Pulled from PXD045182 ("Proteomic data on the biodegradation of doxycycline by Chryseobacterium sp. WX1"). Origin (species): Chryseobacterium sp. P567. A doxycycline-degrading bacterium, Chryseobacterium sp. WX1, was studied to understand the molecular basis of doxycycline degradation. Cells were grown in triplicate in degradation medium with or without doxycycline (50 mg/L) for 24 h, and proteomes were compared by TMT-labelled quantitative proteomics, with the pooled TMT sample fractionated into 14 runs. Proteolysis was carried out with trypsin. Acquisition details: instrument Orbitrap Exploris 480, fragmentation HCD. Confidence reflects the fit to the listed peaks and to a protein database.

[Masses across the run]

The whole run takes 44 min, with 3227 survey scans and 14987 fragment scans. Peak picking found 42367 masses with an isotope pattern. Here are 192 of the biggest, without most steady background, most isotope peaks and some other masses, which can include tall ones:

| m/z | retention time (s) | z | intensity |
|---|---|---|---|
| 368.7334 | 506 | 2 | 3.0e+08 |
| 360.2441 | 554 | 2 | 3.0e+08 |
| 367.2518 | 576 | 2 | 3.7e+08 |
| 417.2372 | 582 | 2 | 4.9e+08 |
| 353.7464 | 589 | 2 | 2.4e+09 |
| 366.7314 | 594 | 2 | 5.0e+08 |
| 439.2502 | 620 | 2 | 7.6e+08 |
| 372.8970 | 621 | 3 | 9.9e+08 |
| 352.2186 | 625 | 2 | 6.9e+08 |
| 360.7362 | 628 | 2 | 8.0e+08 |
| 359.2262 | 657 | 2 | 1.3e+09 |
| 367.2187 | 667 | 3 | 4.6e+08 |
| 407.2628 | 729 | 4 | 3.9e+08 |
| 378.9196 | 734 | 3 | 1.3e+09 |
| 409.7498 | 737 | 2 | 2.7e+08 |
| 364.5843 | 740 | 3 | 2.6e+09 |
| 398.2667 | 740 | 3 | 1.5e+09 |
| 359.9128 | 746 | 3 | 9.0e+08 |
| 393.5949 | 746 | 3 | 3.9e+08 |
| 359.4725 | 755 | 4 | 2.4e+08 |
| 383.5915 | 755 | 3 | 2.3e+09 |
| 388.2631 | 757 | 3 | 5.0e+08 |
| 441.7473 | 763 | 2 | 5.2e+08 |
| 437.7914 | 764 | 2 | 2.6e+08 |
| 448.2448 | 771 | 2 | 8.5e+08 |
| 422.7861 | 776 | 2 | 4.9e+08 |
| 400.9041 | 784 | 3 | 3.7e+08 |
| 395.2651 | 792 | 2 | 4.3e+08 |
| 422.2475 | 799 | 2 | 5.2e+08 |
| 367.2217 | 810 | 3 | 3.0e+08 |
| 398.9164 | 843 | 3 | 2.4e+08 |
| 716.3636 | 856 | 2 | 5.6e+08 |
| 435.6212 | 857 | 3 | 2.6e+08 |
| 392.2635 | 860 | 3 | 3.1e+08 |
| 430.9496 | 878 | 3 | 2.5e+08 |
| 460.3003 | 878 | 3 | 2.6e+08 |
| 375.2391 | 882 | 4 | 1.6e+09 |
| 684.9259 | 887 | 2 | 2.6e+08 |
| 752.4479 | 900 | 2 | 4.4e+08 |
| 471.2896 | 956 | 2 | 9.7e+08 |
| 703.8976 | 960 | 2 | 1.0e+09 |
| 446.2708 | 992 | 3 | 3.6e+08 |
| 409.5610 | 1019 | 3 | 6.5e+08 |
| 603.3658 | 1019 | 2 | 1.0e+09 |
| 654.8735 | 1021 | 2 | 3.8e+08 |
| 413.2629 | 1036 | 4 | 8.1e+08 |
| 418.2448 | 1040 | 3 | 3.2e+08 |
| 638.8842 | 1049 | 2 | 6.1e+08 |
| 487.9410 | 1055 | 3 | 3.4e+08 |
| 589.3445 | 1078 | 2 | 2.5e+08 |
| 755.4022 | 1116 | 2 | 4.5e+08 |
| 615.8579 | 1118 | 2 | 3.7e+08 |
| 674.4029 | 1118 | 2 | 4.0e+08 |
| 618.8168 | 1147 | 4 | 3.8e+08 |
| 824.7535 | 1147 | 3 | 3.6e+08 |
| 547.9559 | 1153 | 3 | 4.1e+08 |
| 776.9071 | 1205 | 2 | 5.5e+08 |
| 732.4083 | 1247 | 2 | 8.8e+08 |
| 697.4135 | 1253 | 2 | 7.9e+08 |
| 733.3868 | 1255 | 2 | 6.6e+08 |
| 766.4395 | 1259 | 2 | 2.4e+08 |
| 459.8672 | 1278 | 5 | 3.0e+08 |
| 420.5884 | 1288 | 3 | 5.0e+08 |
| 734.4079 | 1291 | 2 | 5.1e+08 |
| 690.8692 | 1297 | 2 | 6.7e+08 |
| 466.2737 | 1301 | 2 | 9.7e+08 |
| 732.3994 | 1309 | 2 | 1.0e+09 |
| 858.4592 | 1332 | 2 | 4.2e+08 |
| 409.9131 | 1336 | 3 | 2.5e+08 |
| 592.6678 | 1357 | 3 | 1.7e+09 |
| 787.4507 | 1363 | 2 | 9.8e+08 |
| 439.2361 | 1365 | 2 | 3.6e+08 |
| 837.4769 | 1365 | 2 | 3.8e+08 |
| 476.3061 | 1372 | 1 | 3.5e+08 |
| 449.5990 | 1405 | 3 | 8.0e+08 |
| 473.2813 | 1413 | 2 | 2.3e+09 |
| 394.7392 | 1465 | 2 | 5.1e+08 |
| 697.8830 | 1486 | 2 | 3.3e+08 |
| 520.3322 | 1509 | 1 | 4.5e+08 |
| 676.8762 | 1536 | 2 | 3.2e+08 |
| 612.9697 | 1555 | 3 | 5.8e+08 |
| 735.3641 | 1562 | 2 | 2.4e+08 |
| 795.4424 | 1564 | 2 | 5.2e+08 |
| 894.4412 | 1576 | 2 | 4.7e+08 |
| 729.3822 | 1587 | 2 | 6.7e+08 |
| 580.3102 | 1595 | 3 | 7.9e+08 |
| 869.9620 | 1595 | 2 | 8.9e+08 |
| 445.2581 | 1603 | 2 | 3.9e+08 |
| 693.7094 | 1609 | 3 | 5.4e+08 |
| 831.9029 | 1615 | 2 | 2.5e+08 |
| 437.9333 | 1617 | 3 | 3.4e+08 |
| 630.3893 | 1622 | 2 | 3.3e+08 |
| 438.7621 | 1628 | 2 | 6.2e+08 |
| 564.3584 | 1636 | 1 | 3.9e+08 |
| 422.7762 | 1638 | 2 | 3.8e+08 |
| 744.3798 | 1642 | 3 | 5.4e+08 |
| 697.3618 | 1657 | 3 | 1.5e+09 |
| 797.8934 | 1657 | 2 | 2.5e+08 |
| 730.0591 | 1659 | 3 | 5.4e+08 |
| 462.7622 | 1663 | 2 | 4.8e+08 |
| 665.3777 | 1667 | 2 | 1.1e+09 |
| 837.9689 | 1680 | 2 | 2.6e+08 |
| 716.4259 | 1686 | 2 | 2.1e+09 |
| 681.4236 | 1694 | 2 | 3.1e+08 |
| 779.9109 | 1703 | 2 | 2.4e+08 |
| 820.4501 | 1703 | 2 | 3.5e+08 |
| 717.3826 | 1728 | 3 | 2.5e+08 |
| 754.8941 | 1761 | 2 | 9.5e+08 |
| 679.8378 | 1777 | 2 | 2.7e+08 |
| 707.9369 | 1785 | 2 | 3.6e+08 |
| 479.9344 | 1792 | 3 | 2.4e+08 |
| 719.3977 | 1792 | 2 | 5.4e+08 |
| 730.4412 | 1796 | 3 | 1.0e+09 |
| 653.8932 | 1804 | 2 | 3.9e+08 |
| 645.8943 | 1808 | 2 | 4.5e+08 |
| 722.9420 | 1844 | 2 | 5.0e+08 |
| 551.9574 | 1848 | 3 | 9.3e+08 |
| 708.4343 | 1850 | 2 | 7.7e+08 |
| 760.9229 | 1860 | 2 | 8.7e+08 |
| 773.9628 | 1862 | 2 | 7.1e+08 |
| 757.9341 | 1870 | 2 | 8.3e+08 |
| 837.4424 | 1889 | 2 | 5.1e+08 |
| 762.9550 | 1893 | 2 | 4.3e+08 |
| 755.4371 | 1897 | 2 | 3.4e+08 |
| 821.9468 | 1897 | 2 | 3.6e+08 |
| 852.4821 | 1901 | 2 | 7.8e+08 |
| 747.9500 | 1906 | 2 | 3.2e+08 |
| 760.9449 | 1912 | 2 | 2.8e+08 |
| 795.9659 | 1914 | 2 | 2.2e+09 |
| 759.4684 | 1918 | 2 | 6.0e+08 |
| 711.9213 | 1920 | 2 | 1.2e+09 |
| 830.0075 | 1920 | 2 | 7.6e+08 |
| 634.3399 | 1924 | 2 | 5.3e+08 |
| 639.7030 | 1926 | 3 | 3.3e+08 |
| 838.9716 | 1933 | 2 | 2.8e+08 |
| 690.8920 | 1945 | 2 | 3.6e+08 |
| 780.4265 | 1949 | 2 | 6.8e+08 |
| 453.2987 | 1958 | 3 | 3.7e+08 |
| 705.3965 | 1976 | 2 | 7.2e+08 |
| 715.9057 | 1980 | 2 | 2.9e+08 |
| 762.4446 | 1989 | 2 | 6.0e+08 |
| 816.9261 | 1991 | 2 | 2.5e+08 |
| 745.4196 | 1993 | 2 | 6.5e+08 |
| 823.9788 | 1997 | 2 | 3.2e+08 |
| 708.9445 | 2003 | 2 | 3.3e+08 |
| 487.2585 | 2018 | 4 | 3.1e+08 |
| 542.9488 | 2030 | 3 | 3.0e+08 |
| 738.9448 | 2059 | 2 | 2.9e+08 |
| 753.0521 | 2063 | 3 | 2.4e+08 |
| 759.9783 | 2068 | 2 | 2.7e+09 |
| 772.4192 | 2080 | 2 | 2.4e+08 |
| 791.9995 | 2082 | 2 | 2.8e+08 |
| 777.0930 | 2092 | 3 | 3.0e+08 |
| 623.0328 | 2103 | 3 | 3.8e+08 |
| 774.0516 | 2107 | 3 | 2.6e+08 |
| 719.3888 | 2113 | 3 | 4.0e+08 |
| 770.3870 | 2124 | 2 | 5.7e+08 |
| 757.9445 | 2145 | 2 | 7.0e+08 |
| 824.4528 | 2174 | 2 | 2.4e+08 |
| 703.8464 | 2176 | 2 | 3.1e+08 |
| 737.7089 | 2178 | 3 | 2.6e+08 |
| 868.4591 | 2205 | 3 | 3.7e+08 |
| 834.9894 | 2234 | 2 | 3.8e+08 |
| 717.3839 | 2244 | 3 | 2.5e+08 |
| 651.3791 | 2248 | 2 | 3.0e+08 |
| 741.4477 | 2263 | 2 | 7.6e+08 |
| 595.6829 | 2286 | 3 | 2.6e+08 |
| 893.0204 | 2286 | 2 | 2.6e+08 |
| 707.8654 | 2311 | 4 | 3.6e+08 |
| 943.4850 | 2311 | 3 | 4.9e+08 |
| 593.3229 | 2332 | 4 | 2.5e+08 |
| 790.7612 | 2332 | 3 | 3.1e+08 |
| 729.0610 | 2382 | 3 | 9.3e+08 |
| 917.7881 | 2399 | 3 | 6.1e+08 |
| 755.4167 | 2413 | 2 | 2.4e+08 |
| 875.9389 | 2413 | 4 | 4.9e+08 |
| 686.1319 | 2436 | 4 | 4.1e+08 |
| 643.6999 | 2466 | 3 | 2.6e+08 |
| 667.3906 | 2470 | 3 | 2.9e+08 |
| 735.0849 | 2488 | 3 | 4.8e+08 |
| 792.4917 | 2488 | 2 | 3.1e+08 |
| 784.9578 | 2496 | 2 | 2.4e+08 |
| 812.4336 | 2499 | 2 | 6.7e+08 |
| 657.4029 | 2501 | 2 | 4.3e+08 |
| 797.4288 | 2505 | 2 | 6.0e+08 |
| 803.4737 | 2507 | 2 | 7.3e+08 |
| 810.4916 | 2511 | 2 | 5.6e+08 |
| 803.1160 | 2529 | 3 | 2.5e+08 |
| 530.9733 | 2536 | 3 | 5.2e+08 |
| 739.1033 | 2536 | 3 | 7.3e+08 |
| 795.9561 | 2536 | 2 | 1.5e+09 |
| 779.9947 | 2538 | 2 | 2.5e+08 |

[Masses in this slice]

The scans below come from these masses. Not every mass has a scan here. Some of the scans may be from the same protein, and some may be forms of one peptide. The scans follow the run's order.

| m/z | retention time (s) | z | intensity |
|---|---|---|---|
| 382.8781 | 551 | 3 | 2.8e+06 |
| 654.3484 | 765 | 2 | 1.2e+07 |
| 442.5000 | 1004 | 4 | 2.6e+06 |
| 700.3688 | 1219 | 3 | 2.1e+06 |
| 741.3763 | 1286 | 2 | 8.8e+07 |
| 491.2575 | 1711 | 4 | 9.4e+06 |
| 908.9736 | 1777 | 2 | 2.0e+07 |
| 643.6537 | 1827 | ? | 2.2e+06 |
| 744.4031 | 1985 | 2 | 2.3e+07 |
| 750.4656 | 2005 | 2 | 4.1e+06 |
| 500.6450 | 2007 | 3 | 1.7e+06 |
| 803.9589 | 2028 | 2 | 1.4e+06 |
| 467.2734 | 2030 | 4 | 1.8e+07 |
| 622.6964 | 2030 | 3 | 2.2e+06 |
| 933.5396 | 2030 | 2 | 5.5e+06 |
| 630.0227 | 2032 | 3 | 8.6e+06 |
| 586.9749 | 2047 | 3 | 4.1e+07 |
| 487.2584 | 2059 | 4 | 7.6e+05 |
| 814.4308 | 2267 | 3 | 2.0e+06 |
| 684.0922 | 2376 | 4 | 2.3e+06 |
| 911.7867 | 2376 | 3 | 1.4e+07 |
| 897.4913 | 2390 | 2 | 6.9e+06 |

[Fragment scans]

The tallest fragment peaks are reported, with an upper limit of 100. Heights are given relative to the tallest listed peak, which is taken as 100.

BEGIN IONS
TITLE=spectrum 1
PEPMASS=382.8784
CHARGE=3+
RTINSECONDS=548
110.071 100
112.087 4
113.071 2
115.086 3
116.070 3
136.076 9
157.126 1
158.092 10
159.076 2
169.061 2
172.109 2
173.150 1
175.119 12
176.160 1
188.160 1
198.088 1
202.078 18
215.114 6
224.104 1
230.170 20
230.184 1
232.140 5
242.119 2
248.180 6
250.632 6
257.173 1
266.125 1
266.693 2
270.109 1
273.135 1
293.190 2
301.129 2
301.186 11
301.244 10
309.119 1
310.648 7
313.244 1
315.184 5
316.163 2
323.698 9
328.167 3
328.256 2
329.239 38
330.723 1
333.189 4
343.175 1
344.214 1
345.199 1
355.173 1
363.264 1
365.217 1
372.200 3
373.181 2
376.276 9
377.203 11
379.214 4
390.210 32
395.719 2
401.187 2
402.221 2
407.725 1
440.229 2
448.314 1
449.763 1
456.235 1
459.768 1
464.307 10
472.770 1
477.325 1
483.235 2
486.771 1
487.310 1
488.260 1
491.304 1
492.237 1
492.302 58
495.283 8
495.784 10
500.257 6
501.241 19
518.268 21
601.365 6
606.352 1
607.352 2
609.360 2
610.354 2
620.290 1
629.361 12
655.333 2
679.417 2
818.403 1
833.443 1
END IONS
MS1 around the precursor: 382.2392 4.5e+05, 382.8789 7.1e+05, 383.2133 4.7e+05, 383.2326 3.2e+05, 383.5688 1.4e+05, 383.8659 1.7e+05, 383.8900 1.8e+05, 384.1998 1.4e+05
Best candidate: [TMT6plex]-VYHQGTGR (confident, 99%)
From: Aldose 1-epimerase (EU348_20815, A0A411DSX1, Chryseobacterium indologenes)
Ion assignments: immonium H (110.071) | immonium R-NH3 (112.087) | immonium Y (136.076) | y_1-NH3+ (158.092) | internal GT (159.076) | y_1+ (175.119) | y_2-NH3+ (215.114) | tag ion (230.170) | y_2+ (232.140) | y_5-H2O++ (250.632) | internal HQ (266.125) | internal YH-CO (273.135) | internal YH (301.129) | a_1+ (301.244) | b_3++ (315.184) | y_3-NH3+ (316.163) | y_6++ (328.167) | b_1+ (329.239) | y_3+ (333.189) | y_4-H2O+ (372.200) | y_4-NH3+ (373.181) | parent-NH3+++ (377.203) | b_4++ (379.214) | y_4+ (390.210) | y_7-NH3++ (401.187) | b_5++ (407.725) | a_2+ (464.307) | b_2+ (492.302) | y_5-H2O+ (500.257) | y_5-NH3+ (501.241) | y_5+ (518.268) | a_3+ (601.365) | b_3+ (629.361) | y_6+ (655.333)

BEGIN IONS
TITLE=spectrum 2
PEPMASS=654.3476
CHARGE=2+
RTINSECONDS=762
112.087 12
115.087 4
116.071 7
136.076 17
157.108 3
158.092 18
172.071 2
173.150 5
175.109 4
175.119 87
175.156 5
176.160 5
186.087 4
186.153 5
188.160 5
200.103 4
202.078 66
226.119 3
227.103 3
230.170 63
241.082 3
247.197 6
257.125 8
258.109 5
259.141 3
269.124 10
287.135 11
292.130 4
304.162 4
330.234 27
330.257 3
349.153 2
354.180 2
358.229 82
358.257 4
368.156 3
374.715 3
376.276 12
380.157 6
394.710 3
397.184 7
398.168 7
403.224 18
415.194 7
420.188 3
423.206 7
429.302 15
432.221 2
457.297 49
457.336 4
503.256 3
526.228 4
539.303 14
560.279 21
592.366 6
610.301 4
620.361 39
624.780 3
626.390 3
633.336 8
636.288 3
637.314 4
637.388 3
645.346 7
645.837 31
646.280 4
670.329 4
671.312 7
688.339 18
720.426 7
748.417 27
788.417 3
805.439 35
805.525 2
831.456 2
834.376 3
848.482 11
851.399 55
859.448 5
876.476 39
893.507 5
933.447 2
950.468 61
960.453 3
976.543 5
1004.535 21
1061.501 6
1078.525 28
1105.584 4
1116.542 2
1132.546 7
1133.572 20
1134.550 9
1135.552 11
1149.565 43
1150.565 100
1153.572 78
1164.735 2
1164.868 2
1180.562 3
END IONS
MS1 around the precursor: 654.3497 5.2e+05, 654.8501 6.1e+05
Best candidate: [TMT6plex]-QVYQGAQER (confident, 99%)
From: Citrate synthase (EG352_17360, A0A1Z3W7E1, Chryseobacterium indologenes)
Ion assignments: immonium R-NH3 (112.087) | immonium Y (136.076) | y_1-H2O+ (157.108) | y_1-NH3+ (158.092) | y_1+ (175.119) | internal QG (186.087) | internal AQ (200.103) | tag ion (230.170) | internal QGA (257.125) | internal QE (258.109) | y_2-NH3+ (287.135) | internal YQ (292.130) | y_2+ (304.162) | a_1+ (330.234) | internal YQG (349.153) | b_1+ (358.229) | y_3-NH3+ (415.194) | internal YQGA (420.188) | a_2+ (429.302) | y_3+ (432.221) | b_2+ (457.297) | y_4+ (503.256) | y_5+ (560.279) | a_3+ (592.366) | b_3+ (620.361) | parent-H2O++ (645.346) | parent-NH3++ (645.837) | y_6-H2O+ (670.329) | y_6-NH3+ (671.312) | y_6+ (688.339) | a_4+ (720.426) | b_4+ (748.417) | b_5-NH3+ (788.417) | b_5+ (805.439) | y_7-NH3+ (834.376) | a_6+ (848.482) | y_7+ (851.399) | b_6-NH3+ (859.448) | b_6+ (876.476) | y_8-NH3+ (933.447) | y_8+ (950.468) | a_7+ (976.543) | b_7+ (1004.535) | a_8+ (1105.584) | b_8-NH3+ (1116.542) | b_8+ (1133.572)

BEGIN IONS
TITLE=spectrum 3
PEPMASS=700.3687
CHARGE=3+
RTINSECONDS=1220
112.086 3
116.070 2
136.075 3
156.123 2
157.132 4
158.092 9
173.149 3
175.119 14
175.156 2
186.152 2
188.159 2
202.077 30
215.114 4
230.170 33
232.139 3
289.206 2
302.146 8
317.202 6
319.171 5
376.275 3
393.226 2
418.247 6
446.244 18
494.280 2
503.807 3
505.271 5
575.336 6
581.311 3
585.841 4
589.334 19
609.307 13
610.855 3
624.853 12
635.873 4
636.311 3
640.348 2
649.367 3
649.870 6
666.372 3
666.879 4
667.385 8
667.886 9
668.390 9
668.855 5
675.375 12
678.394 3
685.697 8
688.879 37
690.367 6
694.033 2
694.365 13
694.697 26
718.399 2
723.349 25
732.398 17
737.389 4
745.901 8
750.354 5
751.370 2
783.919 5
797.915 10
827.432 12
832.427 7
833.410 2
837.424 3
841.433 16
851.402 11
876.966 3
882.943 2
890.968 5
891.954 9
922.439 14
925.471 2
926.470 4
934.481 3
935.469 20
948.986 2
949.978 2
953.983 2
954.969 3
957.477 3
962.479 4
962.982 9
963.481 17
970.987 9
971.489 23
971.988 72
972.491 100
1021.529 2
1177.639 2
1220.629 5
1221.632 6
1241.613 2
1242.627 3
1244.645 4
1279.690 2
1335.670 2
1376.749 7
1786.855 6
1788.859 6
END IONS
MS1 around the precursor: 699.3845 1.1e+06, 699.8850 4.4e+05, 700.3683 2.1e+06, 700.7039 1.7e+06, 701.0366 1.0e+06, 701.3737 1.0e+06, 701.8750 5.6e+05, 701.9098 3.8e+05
Best candidate: [TMT6plex]-SEYNPK[TMT6plex]ATNMSVSGR (confident, 99%)
From: OmpA-like domain-containing protein (EU348_01860, A0A411DI26, Chryseobacterium indologenes)
Ion assignments: immonium R-NH3 (112.086) | immonium Y (136.075) | y_1-NH3+ (158.092) | y_1+ (175.119) | y_2-NH3+ (215.114) | tag ion (230.170) | y_2+ (232.139) | a_1+ (289.206) | y_3-NH3+ (302.146) | b_1+ (317.202) | y_3+ (319.171) | b_2+ (446.244) | y_5+ (505.271) | a_3+ (581.311) | b_6++ (589.334) | b_3+ (609.307) | b_7++ (624.853) | y_6+ (636.311) | y_10++ (640.348) | b_8-H2O++ (666.372) | b_8-H2O++ isotope (666.879) | b_8++ (675.375) | y_11++ (688.879) | parent-H2O+++ (694.365) | parent-NH3+++ (694.697) | b_4+ (723.349) | b_9++ (732.398) | y_12-NH3++ (737.389) | y_12++ (745.901) | y_7+ (750.354) | b_10++ (797.915) | y_13++ (827.432) | b_11-H2O++ (832.427) | b_11++ (841.433) | y_8+ (851.402) | y_14-H2O++ (882.943) | b_12++ (890.968) | y_14++ (891.954) | y_9+ (922.439) | b_13-H2O++ (925.471) | b_13++ (934.481) | b_14-H2O++ (953.983) | y_10+ (1279.690) | y_11+ (1376.749)

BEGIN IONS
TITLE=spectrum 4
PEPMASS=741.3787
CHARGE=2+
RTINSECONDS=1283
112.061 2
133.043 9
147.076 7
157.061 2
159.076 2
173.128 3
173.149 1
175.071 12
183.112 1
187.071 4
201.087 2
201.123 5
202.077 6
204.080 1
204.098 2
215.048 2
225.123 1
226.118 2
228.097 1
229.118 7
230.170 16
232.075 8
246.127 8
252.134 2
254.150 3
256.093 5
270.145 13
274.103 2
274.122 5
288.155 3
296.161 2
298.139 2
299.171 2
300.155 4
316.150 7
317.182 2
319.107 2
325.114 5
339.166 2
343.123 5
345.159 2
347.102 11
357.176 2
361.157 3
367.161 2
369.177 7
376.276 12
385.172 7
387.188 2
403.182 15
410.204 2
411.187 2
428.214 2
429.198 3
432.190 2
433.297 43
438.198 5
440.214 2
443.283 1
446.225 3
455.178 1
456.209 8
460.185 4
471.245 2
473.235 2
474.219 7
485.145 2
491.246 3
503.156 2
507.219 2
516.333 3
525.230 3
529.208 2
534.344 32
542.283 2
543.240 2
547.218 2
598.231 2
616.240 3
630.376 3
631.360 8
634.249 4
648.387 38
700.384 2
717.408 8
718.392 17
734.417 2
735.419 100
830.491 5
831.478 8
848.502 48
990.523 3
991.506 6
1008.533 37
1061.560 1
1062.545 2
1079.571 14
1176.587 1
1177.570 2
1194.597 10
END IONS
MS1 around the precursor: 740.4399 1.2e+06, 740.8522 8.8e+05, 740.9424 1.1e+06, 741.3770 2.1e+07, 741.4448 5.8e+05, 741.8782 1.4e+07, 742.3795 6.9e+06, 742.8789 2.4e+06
Best candidate: SSLDAC[Carbamidomethyl]LSNTGK[TMT6plex] (confident, 99%)
From: OmpA-like domain-containing protein (EU348_01860, A0A411DI26, Chryseobacterium indologenes)
Ion assignments: immonium C(cam) (133.043) | a_2+ (147.076) | b_2-H2O+ (157.061) | internal TG (159.076) | internal SL-CO (173.128) | b_2+ (175.071) | internal SL-H2O (183.112) | internal DA (187.071) | internal SL (201.123) | internal AC[Carbamidomethyl]-CO (204.080) | internal LD (229.118) | tag ion (230.170) | internal AC[Carbamidomethyl] (232.075) | internal C[Carbamidomethyl]L-CO (246.127) | b_3-H2O+ (270.145) | internal C[Carbamidomethyl]L (274.122) | b_3+ (288.155) | internal SLD-H2O (298.139) | internal LDA (300.155) | internal SLD (316.150) | internal AC[Carbamidomethyl]L (345.159) | internal DAC[Carbamidomethyl] (347.102) | y_1+ (376.276) | b_4-H2O+ (385.172) | internal SLDA (387.188) | b_4+ (403.182) | internal AC[Carbamidomethyl]LS (432.190) | y_2+ (433.297) | a_5+ (446.225) | b_5-H2O+ (456.209) | internal LDAC[Carbamidomethyl] (460.185) | b_5+ (474.219) | y_3-H2O+ (516.333) | y_3+ (534.344) | b_6-H2O+ (616.240) | y_4-H2O+ (630.376) | y_4-NH3+ (631.360) | b_6+ (634.249) | y_4+ (648.387) | y_5-H2O+ (717.408) | y_5-NH3+ (718.392) | y_5+ (735.419) | y_6-H2O+ (830.491) | y_6-NH3+ (831.478) | y_6+ (848.502) | y_7-H2O+ (990.523) | y_7-NH3+ (991.506) | y_7+ (1008.533) | y_8-H2O+ (1061.560) | y_8-NH3+ (1062.545) | y_8+ (1079.571) | y_9-H2O+ (1176.587) | y_9-NH3+ (1177.570) | y_9+ (1194.597)

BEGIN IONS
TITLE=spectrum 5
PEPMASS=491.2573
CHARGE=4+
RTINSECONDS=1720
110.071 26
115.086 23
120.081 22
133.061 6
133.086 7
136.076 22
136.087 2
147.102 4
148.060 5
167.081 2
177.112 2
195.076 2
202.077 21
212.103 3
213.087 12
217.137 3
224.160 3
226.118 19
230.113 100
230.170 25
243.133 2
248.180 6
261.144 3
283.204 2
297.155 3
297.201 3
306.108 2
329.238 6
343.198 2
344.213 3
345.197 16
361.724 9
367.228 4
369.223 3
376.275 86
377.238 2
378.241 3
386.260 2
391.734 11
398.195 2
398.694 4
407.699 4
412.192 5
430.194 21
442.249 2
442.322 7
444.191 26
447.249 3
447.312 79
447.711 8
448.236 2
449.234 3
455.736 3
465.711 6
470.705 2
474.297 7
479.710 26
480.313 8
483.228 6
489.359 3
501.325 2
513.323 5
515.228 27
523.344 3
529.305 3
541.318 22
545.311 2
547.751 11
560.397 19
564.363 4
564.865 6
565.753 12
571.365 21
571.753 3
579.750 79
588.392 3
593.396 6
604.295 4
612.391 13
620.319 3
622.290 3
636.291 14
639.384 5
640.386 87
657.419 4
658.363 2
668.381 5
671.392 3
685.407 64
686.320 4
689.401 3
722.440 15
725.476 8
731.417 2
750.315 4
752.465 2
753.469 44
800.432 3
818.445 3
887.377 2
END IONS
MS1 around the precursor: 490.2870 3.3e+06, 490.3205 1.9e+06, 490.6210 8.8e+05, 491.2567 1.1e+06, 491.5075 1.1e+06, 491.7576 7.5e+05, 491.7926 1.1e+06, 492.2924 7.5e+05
Best candidate: [TMT6plex]-EEM[Oxidation]DHAAELMIAK[TMT6plex] (confident, 99%)
From: Citrate synthase (EG352_17360, A0A1Z3W7E1, Chryseobacterium indologenes)
Ion assignments: immonium H (110.071) | y_2++ (224.160) | tag ion (230.170) | y_1+ (376.275) | b_5++ (444.191) | y_2+ (447.312) | b_6-H2O++ (470.705) | b_6++ (479.710) | b_7++ (515.228) | y_3+ (560.397) | b_8++ (579.750) | b_9++ (636.291) | b_4-CH4SO+ (686.320) | b_4+ (750.315) | b_5+ (887.377)

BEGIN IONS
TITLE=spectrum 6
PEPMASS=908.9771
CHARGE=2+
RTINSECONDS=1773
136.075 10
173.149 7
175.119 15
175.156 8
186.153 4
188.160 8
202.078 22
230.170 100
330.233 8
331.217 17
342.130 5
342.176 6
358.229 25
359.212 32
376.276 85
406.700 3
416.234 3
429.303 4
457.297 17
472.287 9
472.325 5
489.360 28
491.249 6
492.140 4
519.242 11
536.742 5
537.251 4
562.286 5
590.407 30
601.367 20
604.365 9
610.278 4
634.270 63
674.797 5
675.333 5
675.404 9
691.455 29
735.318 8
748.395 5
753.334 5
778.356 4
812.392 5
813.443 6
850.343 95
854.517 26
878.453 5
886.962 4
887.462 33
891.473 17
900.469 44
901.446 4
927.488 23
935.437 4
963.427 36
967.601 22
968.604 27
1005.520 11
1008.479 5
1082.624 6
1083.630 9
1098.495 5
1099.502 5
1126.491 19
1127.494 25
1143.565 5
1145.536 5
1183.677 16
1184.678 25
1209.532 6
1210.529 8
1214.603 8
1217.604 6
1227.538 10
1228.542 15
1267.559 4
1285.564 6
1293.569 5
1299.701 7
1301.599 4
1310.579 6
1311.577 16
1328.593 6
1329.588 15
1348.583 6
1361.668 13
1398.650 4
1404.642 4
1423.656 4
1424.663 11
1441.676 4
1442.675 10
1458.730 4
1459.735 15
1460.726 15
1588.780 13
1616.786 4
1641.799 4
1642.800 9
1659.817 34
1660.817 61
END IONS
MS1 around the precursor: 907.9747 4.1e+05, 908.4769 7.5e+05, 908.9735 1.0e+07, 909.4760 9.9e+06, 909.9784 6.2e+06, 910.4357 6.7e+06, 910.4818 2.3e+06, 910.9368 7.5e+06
Best candidate: [TMT6plex]-EC[Carbamidomethyl]DTDIYTTIK[TMT6plex] (confident, 99%)
From: Uncharacterized protein (EU348_15205, A0A411DQ22, Chryseobacterium indologenes)
Ion assignments: immonium Y (136.075) | tag ion (230.170) | a_1+ (331.217) | b_1+ (359.212) | y_1+ (376.276) | y_2+ (489.360) | a_2+ (491.249) | internal C[Carbamidomethyl]DTD (492.140) | b_2+ (519.242) | y_3+ (590.407) | b_3+ (634.270) | y_4+ (691.455) | b_4+ (735.318) | b_5+ (850.343) | y_5+ (854.517) | a_6+ (935.437) | b_6+ (963.427) | y_6+ (967.601) | y_6+ isotope (968.604) | y_7+ (1082.624) | a_7+ (1098.495) | a_7+ isotope (1099.502) | b_7+ (1126.491) | b_7+ isotope (1127.494) | y_8+ (1183.677) | b_8-H2O+ (1209.532) | b_8-H2O+ isotope (1210.529) | b_8+ (1227.538) | b_9-H2O+ (1310.579) | b_9+ (1328.593) | b_10-H2O+ (1423.656) | b_10+ (1441.676) | y_10+ (1458.730)

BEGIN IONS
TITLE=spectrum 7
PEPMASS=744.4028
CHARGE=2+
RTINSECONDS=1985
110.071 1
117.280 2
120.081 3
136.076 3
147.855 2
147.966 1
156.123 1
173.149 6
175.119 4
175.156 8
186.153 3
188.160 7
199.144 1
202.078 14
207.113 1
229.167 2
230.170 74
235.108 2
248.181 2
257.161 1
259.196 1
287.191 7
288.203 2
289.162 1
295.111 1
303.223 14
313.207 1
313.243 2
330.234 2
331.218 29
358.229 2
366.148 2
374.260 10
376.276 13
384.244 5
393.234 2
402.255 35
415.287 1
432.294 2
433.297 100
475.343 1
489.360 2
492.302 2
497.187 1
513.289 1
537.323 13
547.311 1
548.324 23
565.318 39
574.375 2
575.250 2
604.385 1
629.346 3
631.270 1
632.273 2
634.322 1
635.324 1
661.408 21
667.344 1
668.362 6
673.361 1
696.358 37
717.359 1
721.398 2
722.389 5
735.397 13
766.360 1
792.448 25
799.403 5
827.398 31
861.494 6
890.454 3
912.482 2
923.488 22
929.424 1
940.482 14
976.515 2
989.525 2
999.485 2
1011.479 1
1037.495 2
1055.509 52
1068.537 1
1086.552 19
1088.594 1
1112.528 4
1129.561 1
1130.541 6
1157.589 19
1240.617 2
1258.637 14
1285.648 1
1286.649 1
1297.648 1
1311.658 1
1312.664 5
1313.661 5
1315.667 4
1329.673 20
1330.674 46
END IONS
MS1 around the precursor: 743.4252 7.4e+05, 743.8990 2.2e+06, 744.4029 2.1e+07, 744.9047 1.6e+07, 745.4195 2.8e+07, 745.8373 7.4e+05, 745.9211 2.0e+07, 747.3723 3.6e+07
Best candidate: [TMT6plex]-TAYMMLDGK[TMT6plex] (confident, 99%)
From: Uncharacterized protein (EU348_15415, A0A411DQ86, Chryseobacterium indologenes)
Ion assignments: immonium Y (136.076) | internal AY-CO (207.113) | tag ion (230.170) | internal AY (235.108) | internal YM (295.111) | a_1+ (303.223) | b_1+ (331.218) | internal AYM (366.148) | a_2+ (374.260) | y_1+ (376.276) | b_2-H2O+ (384.244) | b_2+ (402.255) | y_2-H2O+ (415.287) | y_2+ (433.297) | internal AYMM (497.187) | a_3+ (537.323) | b_3-H2O+ (547.311) | y_3+ (548.324) | b_3+ (565.318) | y_4+ (661.408) | a_4+ (668.362) | b_4+ (696.358) | parent-H2O++ (735.397) | y_5+ (792.448) | a_5+ (799.403) | b_5+ (827.398) | a_6+ (912.482) | y_6+ (923.488) | b_6+ (940.482) | b_7-H2O+ (1037.495) | b_7+ (1055.509) | y_7-H2O+ (1068.537) | y_7+ (1086.552) | b_8+ (1112.528) | y_8+ (1157.589)

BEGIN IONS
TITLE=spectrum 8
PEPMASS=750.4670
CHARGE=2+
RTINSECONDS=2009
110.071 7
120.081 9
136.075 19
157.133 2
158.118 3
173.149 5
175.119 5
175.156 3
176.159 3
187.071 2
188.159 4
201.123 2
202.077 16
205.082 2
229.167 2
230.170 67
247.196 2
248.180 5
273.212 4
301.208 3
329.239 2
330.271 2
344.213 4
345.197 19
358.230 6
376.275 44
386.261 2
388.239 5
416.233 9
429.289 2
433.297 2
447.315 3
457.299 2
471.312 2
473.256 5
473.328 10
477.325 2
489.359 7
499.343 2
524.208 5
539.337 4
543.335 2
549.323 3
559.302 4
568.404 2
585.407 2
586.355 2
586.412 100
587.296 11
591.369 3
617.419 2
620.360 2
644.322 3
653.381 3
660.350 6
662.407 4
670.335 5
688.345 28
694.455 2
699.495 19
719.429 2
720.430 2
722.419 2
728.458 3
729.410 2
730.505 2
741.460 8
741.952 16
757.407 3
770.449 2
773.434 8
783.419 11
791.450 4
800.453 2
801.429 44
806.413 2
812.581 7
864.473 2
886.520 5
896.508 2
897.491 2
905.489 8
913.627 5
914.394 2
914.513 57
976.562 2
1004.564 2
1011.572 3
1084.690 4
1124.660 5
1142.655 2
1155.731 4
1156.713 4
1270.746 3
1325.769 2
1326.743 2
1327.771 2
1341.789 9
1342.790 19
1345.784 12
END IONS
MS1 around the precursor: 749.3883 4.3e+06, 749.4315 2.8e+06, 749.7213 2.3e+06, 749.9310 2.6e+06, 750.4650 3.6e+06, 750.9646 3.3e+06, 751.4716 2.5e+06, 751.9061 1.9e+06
Best candidate: [TMT6plex]-DAGNTIIPLK[TMT6plex] (confident, 99%)
From: SsrA-binding protein (smpB, A0A0N0ZX93, Chryseobacterium indologenes)
Ion assignments: tag ion (230.170) | b_1+ (345.197) | y_1+ (376.275) | a_2+ (388.239) | b_2+ (416.233) | b_3+ (473.256) | y_2+ (489.359) | a_4+ (559.302) | y_3-H2O+ (568.404) | y_3+ (586.412) | b_4+ (587.296) | a_5+ (660.350) | b_5-H2O+ (670.335) | b_5+ (688.345) | y_4+ (699.495) | parent-H2O++ (741.460) | parent-NH3++ (741.952) | a_6+ (773.434) | b_6-H2O+ (783.419) | b_6+ (801.429) | y_5+ (812.581) | a_7+ (886.520) | b_7-H2O+ (896.508) | b_7-NH3+ (897.491) | y_6+ (913.627) | b_7+ (914.513) | b_8+ (1011.572) | y_8+ (1084.690) | b_9+ (1124.660) | y_9+ (1155.731)

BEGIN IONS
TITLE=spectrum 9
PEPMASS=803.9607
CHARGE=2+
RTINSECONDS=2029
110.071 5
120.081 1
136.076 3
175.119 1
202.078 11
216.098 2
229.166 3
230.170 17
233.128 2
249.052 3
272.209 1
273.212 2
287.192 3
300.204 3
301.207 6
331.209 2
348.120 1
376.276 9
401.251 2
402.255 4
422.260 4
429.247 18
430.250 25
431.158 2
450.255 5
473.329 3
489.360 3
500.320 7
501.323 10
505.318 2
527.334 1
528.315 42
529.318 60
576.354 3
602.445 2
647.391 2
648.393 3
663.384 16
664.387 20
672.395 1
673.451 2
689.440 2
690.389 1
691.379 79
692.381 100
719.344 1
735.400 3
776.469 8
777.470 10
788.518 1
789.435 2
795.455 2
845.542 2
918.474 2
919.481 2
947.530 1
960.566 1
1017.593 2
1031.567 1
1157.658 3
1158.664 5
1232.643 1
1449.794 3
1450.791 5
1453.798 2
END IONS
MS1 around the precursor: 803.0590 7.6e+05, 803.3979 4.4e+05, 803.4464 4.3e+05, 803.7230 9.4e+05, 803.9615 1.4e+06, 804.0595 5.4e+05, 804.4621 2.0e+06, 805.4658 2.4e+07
Best candidate: [TMT6plex]-GYPIEQ[Deamidated]IAEK[TMT6plex] (fairly confident, 85%)
From: Citrate synthase (EG352_17360, A0A1Z3W7E1, Chryseobacterium indologenes)
Ion assignments: immonium Y (136.076) | tag ion (230.170) | b_1+ (287.192) | y_1+ (376.276) | a_2+ (422.260) | b_2+ (450.255) | y_2+ (505.318) | y_3+ (576.354) | y_4+ (689.440) | b_5+ (789.435) | b_6+ (918.474) | y_6+ (947.530) | b_7+ (1031.567) | y_8+ (1157.658)

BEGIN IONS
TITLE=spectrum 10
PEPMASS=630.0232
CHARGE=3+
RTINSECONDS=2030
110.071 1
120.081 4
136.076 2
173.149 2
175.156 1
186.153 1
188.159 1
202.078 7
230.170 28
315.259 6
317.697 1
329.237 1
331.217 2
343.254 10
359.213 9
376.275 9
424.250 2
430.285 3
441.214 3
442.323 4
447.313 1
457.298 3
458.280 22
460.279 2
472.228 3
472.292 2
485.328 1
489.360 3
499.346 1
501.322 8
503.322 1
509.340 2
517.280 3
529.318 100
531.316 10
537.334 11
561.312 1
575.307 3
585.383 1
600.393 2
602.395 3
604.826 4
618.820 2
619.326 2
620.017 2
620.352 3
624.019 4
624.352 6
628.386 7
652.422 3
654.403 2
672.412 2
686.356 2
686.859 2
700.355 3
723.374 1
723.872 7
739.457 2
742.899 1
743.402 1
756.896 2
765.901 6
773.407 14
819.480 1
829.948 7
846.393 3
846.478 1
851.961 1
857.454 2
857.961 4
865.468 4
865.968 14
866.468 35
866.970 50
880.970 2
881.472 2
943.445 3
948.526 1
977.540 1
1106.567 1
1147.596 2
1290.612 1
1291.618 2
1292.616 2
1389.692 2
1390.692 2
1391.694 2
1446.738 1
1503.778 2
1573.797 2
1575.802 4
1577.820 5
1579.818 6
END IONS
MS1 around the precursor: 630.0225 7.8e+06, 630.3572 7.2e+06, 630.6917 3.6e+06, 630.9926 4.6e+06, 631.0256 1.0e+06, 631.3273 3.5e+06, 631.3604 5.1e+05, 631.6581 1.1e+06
Best candidate: no reliable match

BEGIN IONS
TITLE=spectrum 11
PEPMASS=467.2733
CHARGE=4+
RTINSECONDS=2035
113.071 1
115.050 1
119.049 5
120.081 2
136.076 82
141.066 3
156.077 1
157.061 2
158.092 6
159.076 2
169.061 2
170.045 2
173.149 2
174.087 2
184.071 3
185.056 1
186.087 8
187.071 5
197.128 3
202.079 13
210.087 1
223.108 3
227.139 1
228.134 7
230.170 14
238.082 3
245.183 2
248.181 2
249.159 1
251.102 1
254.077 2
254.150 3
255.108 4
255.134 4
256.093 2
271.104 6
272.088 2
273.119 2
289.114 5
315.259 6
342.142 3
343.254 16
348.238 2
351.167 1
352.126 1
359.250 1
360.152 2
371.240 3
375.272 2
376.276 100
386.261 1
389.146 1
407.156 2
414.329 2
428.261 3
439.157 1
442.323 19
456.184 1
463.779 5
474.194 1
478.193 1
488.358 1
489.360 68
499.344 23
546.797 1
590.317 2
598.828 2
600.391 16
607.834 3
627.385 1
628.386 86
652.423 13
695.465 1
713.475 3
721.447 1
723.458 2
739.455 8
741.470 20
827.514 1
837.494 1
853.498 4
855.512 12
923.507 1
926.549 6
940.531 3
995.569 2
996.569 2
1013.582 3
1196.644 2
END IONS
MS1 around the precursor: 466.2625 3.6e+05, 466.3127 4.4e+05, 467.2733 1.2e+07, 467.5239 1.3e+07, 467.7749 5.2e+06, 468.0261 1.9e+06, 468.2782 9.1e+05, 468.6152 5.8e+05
Best candidate: [TMT6plex]-LVGEINASNSYIK[TMT6plex] (confident, 99%)
From: OmpA-like domain-containing protein (EU348_01860, A0A411DI26, Chryseobacterium indologenes)
Ion assignments: immonium Y (136.076) | internal AS-H2O (141.066) | internal NA-CO (158.092) | internal AS (159.076) | internal GE-H2O (169.061) | internal NA (186.087) | internal GE (187.071) | internal SY-CO (223.108) | internal IN (228.134) | tag ion (230.170) | y_2++ (245.183) | internal SY (251.102) | internal NAS-H2O (255.108) | internal SNS-H2O (271.104) | internal NAS (273.119) | internal SNS (289.114) | a_1+ (315.259) | b_1+ (343.254) | y_1-NH3+ (359.250) | internal ASNS (360.152) | y_1+ (376.276) | a_2+ (414.329) | b_2+ (442.323) | y_2+ (489.360) | b_3+ (499.344) | a_4+ (600.391) | b_4+ (628.386) | y_3+ (652.423) | a_5+ (713.475) | y_4-H2O+ (721.447) | b_5-H2O+ (723.458) | y_4+ (739.455) | b_5+ (741.470) | a_6+ (827.514) | y_5+ (853.498) | b_6+ (855.512) | y_6-NH3+ (923.507) | b_7+ (926.549) | y_6+ (940.531) | b_8-H2O+ (995.569) | b_8+ (1013.582) | b_10-H2O+ (1196.644)

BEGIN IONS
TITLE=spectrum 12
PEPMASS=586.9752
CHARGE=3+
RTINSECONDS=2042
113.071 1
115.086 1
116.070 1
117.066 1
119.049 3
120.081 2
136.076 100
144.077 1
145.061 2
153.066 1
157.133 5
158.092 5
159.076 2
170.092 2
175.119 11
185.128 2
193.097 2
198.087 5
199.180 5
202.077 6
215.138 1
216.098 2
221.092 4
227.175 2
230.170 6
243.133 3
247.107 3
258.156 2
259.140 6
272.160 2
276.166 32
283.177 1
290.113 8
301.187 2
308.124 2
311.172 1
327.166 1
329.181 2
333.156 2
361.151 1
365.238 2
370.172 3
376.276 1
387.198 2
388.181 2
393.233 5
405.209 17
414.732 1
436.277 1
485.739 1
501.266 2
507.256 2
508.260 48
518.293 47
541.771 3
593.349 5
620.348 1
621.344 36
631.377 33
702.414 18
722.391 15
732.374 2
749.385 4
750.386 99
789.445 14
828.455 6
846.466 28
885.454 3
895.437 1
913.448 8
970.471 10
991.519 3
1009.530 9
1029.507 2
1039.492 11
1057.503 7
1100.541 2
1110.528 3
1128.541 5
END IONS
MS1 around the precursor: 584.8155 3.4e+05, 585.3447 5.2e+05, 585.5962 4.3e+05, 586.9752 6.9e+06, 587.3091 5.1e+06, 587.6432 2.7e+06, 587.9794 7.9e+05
Best candidate: unassigned

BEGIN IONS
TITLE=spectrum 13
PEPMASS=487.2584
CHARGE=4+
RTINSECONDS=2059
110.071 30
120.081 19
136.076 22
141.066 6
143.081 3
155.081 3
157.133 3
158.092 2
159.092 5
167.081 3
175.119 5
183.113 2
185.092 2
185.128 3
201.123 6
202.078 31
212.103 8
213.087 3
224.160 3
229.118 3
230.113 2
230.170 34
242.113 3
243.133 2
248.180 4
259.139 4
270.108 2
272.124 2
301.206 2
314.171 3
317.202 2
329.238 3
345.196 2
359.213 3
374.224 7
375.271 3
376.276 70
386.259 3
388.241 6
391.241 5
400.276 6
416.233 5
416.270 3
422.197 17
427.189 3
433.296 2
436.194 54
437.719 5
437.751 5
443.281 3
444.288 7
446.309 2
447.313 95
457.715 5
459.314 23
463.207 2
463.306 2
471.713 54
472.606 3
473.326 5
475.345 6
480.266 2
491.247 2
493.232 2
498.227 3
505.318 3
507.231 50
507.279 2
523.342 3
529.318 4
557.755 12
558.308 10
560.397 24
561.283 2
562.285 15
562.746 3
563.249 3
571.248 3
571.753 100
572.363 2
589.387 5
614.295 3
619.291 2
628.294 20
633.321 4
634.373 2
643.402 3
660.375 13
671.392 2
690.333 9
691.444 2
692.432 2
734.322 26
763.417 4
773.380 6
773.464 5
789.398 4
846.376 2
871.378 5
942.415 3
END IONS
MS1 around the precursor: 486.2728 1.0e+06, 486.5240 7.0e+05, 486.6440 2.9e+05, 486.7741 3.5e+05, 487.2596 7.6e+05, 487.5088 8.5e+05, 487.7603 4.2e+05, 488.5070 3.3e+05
Compared with scan 5, this peptide measures about 16.00 Da lighter. The peaks in common include that scan's y_1+, y_2+, y_2++ and y_3+. Moved by the same mass, divided by the ion's charge: that scan's b_4+ to 734.322, b_5+ to 871.378, b_5++ to 436.194, b_6++ to 471.713, b_7++ to 507.231.
Best candidate: [TMT6plex]-EEMDHAAELMIAK[TMT6plex] (confident, 99%)
From: Citrate synthase (EG352_17360, A0A1Z3W7E1, Chryseobacterium indologenes)
Ion assignments: immonium H (110.071) | internal AA (143.081) | internal IA-CO (157.133) | internal IA (185.128) | y_2++ (224.160) | tag ion (230.170) | internal EL (243.133) | internal AAE (272.124) | internal AEL (314.171) | b_1+ (359.213) | y_1+ (376.276) | b_5-H2O++ (427.189) | b_5++ (436.194) | y_2+ (447.313) | b_6++ (471.713) | b_7-H2O++ (498.227) | b_7++ (507.231) | y_8-H2O++ (529.318) | y_3+ (560.397) | b_8-H2O++ (562.746) | b_8-H2O++ isotope (563.249) | b_8++ (571.753) | b_3+ (619.291) | b_9++ (628.294) | y_4+ (691.444) | b_4+ (734.322) | b_5+ (871.378) | b_6+ (942.415)

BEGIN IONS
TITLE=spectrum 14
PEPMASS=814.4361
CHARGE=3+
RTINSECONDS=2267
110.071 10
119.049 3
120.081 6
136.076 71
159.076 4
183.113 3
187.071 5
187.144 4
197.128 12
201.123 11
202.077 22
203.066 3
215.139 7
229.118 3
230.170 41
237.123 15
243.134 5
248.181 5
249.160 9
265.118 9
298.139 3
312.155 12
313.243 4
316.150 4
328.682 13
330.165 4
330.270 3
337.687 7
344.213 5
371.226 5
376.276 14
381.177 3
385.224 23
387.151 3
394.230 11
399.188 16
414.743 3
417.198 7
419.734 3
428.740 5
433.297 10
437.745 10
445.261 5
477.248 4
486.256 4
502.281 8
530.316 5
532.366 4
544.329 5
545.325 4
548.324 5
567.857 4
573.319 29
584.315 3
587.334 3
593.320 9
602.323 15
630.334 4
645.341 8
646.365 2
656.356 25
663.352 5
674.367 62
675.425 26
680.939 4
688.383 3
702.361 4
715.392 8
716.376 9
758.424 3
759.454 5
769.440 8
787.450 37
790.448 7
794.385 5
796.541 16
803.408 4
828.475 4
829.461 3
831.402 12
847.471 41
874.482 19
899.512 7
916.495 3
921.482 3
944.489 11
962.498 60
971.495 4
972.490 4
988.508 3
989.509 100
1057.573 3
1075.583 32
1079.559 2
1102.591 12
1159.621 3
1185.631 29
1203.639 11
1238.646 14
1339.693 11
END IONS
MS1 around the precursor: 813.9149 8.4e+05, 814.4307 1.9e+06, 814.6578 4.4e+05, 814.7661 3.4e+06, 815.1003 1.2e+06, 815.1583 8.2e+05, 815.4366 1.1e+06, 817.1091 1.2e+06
Best candidate: [TMT6plex]-NTGATISDITYLDGDK[TMT6plex]GEL (tentative, 45%); alternatively [TMT6plex]-NTGATLSDITYLDGDK[TMT6plex]GEL (tentative, 45%)
From: Citrate synthase (EG352_17360, A0A1Z3W7E1, Chryseobacterium indologenes)
Ion assignments (best match): immonium Y (136.076) | internal TG (159.076) | internal IS-H2O (183.113) | internal GE (187.071) | internal TI-CO (187.144) | internal TI-H2O (197.128) | internal IS (201.123) | internal SD (203.066) | internal TI (215.139) | internal DI (229.118) | tag ion (230.170) | internal TY-CO (237.123) | y_2-H2O+ (243.134) | internal TY (265.118) | internal ISD-H2O (298.139) | internal DIT-H2O (312.155) | internal ISD (316.150) | internal DIT (330.165) | b_1+ (344.213) | internal TISD (417.198) | b_2+ (445.261) | b_3+ (502.281) | internal GDK[TMT6plex] (530.316) | internal K[TMT6plex]GE (544.329) | a_4+ (545.325) | b_4+ (573.319) | internal GDK[TMT6plex]G (587.334) | internal DGDK[TMT6plex] (645.341) | b_5-H2O+ (656.356) | b_5+ (674.367) | y_4+ (675.425) | a_6+ (759.454) | b_6-H2O+ (769.440) | b_6+ (787.450) | y_5+ (790.448) | y_6-H2O+ (829.461) | y_6+ (847.471) | b_7+ (874.482) | y_7-H2O+ (944.489) | y_7+ (962.498) | b_8-H2O+ (971.495) | b_8-NH3+ (972.490) | b_8+ (989.509) | y_8-H2O+ (1057.573) | y_8+ (1075.583) | b_9+ (1102.591) | b_10-H2O+ (1185.631) | b_10+ (1203.639) | y_9+ (1238.646) | y_10+ (1339.693)

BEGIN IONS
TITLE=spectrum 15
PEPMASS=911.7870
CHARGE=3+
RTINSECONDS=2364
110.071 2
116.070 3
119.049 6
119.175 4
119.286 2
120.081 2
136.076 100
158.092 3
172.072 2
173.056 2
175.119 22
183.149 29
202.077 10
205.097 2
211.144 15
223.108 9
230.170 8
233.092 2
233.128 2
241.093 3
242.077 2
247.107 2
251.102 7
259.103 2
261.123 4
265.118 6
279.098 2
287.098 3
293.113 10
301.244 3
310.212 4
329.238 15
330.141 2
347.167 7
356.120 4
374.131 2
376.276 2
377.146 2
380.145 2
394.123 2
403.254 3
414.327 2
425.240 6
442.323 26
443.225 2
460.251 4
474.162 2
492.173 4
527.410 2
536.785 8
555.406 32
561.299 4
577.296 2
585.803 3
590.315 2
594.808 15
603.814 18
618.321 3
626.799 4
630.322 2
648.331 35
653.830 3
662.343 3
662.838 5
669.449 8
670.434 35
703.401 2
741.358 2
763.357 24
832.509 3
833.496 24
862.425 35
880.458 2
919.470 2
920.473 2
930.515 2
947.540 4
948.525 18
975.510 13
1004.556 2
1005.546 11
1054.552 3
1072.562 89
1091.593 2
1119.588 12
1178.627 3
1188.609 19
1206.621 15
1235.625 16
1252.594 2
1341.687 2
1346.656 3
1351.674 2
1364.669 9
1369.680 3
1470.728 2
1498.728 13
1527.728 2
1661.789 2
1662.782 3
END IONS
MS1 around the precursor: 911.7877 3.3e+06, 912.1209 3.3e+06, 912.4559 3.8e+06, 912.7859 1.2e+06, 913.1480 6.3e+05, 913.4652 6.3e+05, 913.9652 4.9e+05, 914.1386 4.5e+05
Best candidate: [TMT6plex]-VILN[Deamidated]YDGNSYEYPIVDSTIGDR (confident, 98%)
From: Citrate synthase (EG352_17360, A0A1Z3W7E1, Chryseobacterium indologenes)
Ion assignments: immonium Y (136.076) | y_1-NH3+ (158.092) | internal GN (172.072) | internal DG (173.056) | y_1+ (175.119) | internal PI-CO (183.149) | internal PI (211.144) | internal SY-CO (223.108) | tag ion (230.170) | internal SY-H2O (233.092) | internal YP-CO (233.128) | internal GNS-H2O (241.093) | internal SY (251.102) | internal GNS (259.103) | internal YP (261.123) | internal YE-CO (265.118) | internal N[Deamidated]Y (279.098) | internal DGN (287.098) | internal YE (293.113) | a_1+ (301.244) | internal PIV (310.212) | b_1+ (329.238) | y_3-NH3+ (330.141) | y_3+ (347.167) | internal DGNS (374.131) | internal SYE (380.145) | internal N[Deamidated]YD (394.123) | a_2+ (414.327) | internal PIVD (425.240) | b_2+ (442.323) | y_4-NH3+ (443.225) | y_4+ (460.251) | a_3+ (527.410) | y_10++ (536.785) | b_3+ (555.406) | y_5+ (561.299) | y_11++ (618.321) | y_6-H2O+ (630.322) | y_6+ (648.331) | b_4+ (670.434) | y_7+ (763.357) | b_5+ (833.496) | y_8+ (862.425) | b_6-H2O+ (930.515) | b_6+ (948.525) | y_9+ (975.510) | b_7+ (1005.546) | y_10-H2O+ (1054.552) | y_10+ (1072.562) | a_8+ (1091.593) | b_8+ (1119.588) | a_9+ (1178.627) | b_9-H2O+ (1188.609) | b_9+ (1206.621) | y_11+ (1235.625) | a_10+ (1341.687) | y_12-H2O+ (1346.656) | b_10-H2O+ (1351.674) | y_12+ (1364.669) | b_10+ (1369.680) | a_11+ (1470.728) | b_11+ (1498.728) | y_13+ (1527.728) | b_12+ (1661.789) | b_12+ isotope (1662.782)

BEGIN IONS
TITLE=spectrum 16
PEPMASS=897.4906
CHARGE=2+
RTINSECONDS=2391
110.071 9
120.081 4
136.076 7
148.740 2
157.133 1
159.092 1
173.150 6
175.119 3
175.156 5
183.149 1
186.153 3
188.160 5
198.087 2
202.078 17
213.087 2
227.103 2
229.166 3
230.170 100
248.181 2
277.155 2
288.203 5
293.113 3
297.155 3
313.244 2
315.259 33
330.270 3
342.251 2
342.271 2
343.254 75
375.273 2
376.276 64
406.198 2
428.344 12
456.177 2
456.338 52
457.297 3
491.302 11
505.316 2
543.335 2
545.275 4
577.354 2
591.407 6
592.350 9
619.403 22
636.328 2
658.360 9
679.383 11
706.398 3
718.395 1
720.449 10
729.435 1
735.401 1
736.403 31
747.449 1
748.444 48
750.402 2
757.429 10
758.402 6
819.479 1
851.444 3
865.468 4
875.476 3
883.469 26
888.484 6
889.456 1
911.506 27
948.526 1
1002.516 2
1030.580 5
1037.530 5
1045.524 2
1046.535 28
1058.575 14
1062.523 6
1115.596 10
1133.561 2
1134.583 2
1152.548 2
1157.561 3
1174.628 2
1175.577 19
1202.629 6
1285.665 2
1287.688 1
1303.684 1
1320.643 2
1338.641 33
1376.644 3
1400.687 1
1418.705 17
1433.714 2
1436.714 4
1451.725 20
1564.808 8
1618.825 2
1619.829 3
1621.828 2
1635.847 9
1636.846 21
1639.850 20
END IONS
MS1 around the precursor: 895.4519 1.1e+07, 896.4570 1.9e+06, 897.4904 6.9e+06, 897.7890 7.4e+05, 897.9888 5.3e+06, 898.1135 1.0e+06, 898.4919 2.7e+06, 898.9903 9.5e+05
Best candidate: [TMT6plex]-LIYEYFGSTDK[TMT6plex] (confident, 99%)
From: TetR/AcrR family transcriptional regulator (EU348_21140, A0A411DT59, Chryseobacterium indologenes)
Ion assignments: immonium F (120.081) | immonium Y (136.076) | tag ion (230.170) | internal IY (277.155) | internal YE (293.113) | a_1+ (315.259) | b_1+ (343.254) | y_1+ (376.276) | internal IYE (406.198) | a_2+ (428.344) | internal YEY (456.177) | b_2+ (456.338) | y_2+ (491.302) | a_3+ (591.407) | y_3+ (592.350) | b_3+ (619.403) | y_4+ (679.383) | y_5-H2O+ (718.395) | a_4+ (720.449) | y_5+ (736.403) | b_4+ (748.444) | y_6-H2O+ (865.468) | y_6+ (883.469) | parent-H2O++ (888.484) | b_5+ (911.506) | a_6+ (1030.580) | y_7+ (1046.535) | b_6+ (1058.575) | b_7+ (1115.596) | y_8-H2O+ (1157.561) | a_8+ (1174.628) | y_8+ (1175.577) | b_8+ (1202.629) | b_9-H2O+ (1285.665) | b_9+ (1303.684) | y_9+ (1338.641) | b_10-H2O+ (1400.687) | b_10+ (1418.705) | y_10-H2O+ (1433.714) | y_10+ (1451.725)

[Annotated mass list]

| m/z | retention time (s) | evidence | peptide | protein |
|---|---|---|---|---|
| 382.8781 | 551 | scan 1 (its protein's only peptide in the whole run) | [TMT6plex]-VYHQGTGR | Aldose 1-epimerase (A0A411DSX1) (rests on one peptide) |
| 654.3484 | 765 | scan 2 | [TMT6plex]-QVYQGAQER | Citrate synthase (A0A1Z3W7E1) |
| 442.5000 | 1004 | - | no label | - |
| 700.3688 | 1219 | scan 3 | [TMT6plex]-SEYNPK[TMT6plex]ATNMSVSGR | OmpA-like domain-containing protein (A0A411DI26) |
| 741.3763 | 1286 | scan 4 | SSLDAC[Carbamidomethyl]LSNTGK[TMT6plex] | OmpA-like domain-containing protein (A0A411DI26) |
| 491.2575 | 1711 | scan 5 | [TMT6plex]-EEM[Oxidation]DHAAELMIAK[TMT6plex] | Citrate synthase (A0A1Z3W7E1) |
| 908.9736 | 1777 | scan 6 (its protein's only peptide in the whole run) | [TMT6plex]-EC[Carbamidomethyl]DTDIYTTIK[TMT6plex] | Uncharacterized protein (A0A411DQ22) (rests on one peptide) |
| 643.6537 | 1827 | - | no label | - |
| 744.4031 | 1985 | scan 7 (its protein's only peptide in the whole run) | [TMT6plex]-TAYMMLDGK[TMT6plex] | Uncharacterized protein (A0A411DQ86) (rests on one peptide) |
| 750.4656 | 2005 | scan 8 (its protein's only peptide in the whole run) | [TMT6plex]-DAGNTIIPLK[TMT6plex] | smpB (rests on one peptide) |
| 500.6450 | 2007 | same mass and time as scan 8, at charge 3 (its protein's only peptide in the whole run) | [TMT6plex]-DAGNTIIPLK[TMT6plex] | smpB (rests on one peptide) |
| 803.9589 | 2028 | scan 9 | [TMT6plex]-GYPIEQ[Deamidated]IAEK[TMT6plex] | Citrate synthase (A0A1Z3W7E1) |
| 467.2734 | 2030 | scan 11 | [TMT6plex]-LVGEINASNSYIK[TMT6plex] | OmpA-like domain-containing protein (A0A411DI26) |
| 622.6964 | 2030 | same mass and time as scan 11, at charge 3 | [TMT6plex]-LVGEINASNSYIK[TMT6plex] | OmpA-like domain-containing protein (A0A411DI26) |
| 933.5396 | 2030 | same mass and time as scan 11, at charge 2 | [TMT6plex]-LVGEINASNSYIK[TMT6plex] | OmpA-like domain-containing protein (A0A411DI26) |
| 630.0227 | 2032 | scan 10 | no label | - |
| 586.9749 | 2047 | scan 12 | no label | - |
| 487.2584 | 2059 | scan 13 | [TMT6plex]-EEMDHAAELMIAK[TMT6plex] | Citrate synthase (A0A1Z3W7E1) |
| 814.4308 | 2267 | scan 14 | [TMT6plex]-NTGATISDITYLDGDK[TMT6plex]GEL (I or L uncertain) | Citrate synthase (A0A1Z3W7E1) |
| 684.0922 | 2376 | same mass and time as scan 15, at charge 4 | [TMT6plex]-VILN[Deamidated]YDGNSYEYPIVDSTIGDR | Citrate synthase (A0A1Z3W7E1) |
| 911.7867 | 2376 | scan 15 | [TMT6plex]-VILN[Deamidated]YDGNSYEYPIVDSTIGDR | Citrate synthase (A0A1Z3W7E1) |
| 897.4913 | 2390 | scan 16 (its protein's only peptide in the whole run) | [TMT6plex]-LIYEYFGSTDK[TMT6plex] | TetR/AcrR family transcriptional regulator (A0A411DT59) (rests on one peptide) |

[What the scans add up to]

- Scans 2, 5, 9, 13, 14 and 15: 5 peptides of Citrate synthase (EG352_17360, A0A1Z3W7E1, Chryseobacterium indologenes). These scans cover residues 6-27, 49-67, 71-80, 156-168 and 412-420 of its 428 residues.
- Scans 3, 4 and 11: 3 peptides of OmpA-like domain-containing protein (EU348_01860, A0A411DI26, Chryseobacterium indologenes). These scans cover residues 72-83, 91-103 and 236-250 of its 277 residues.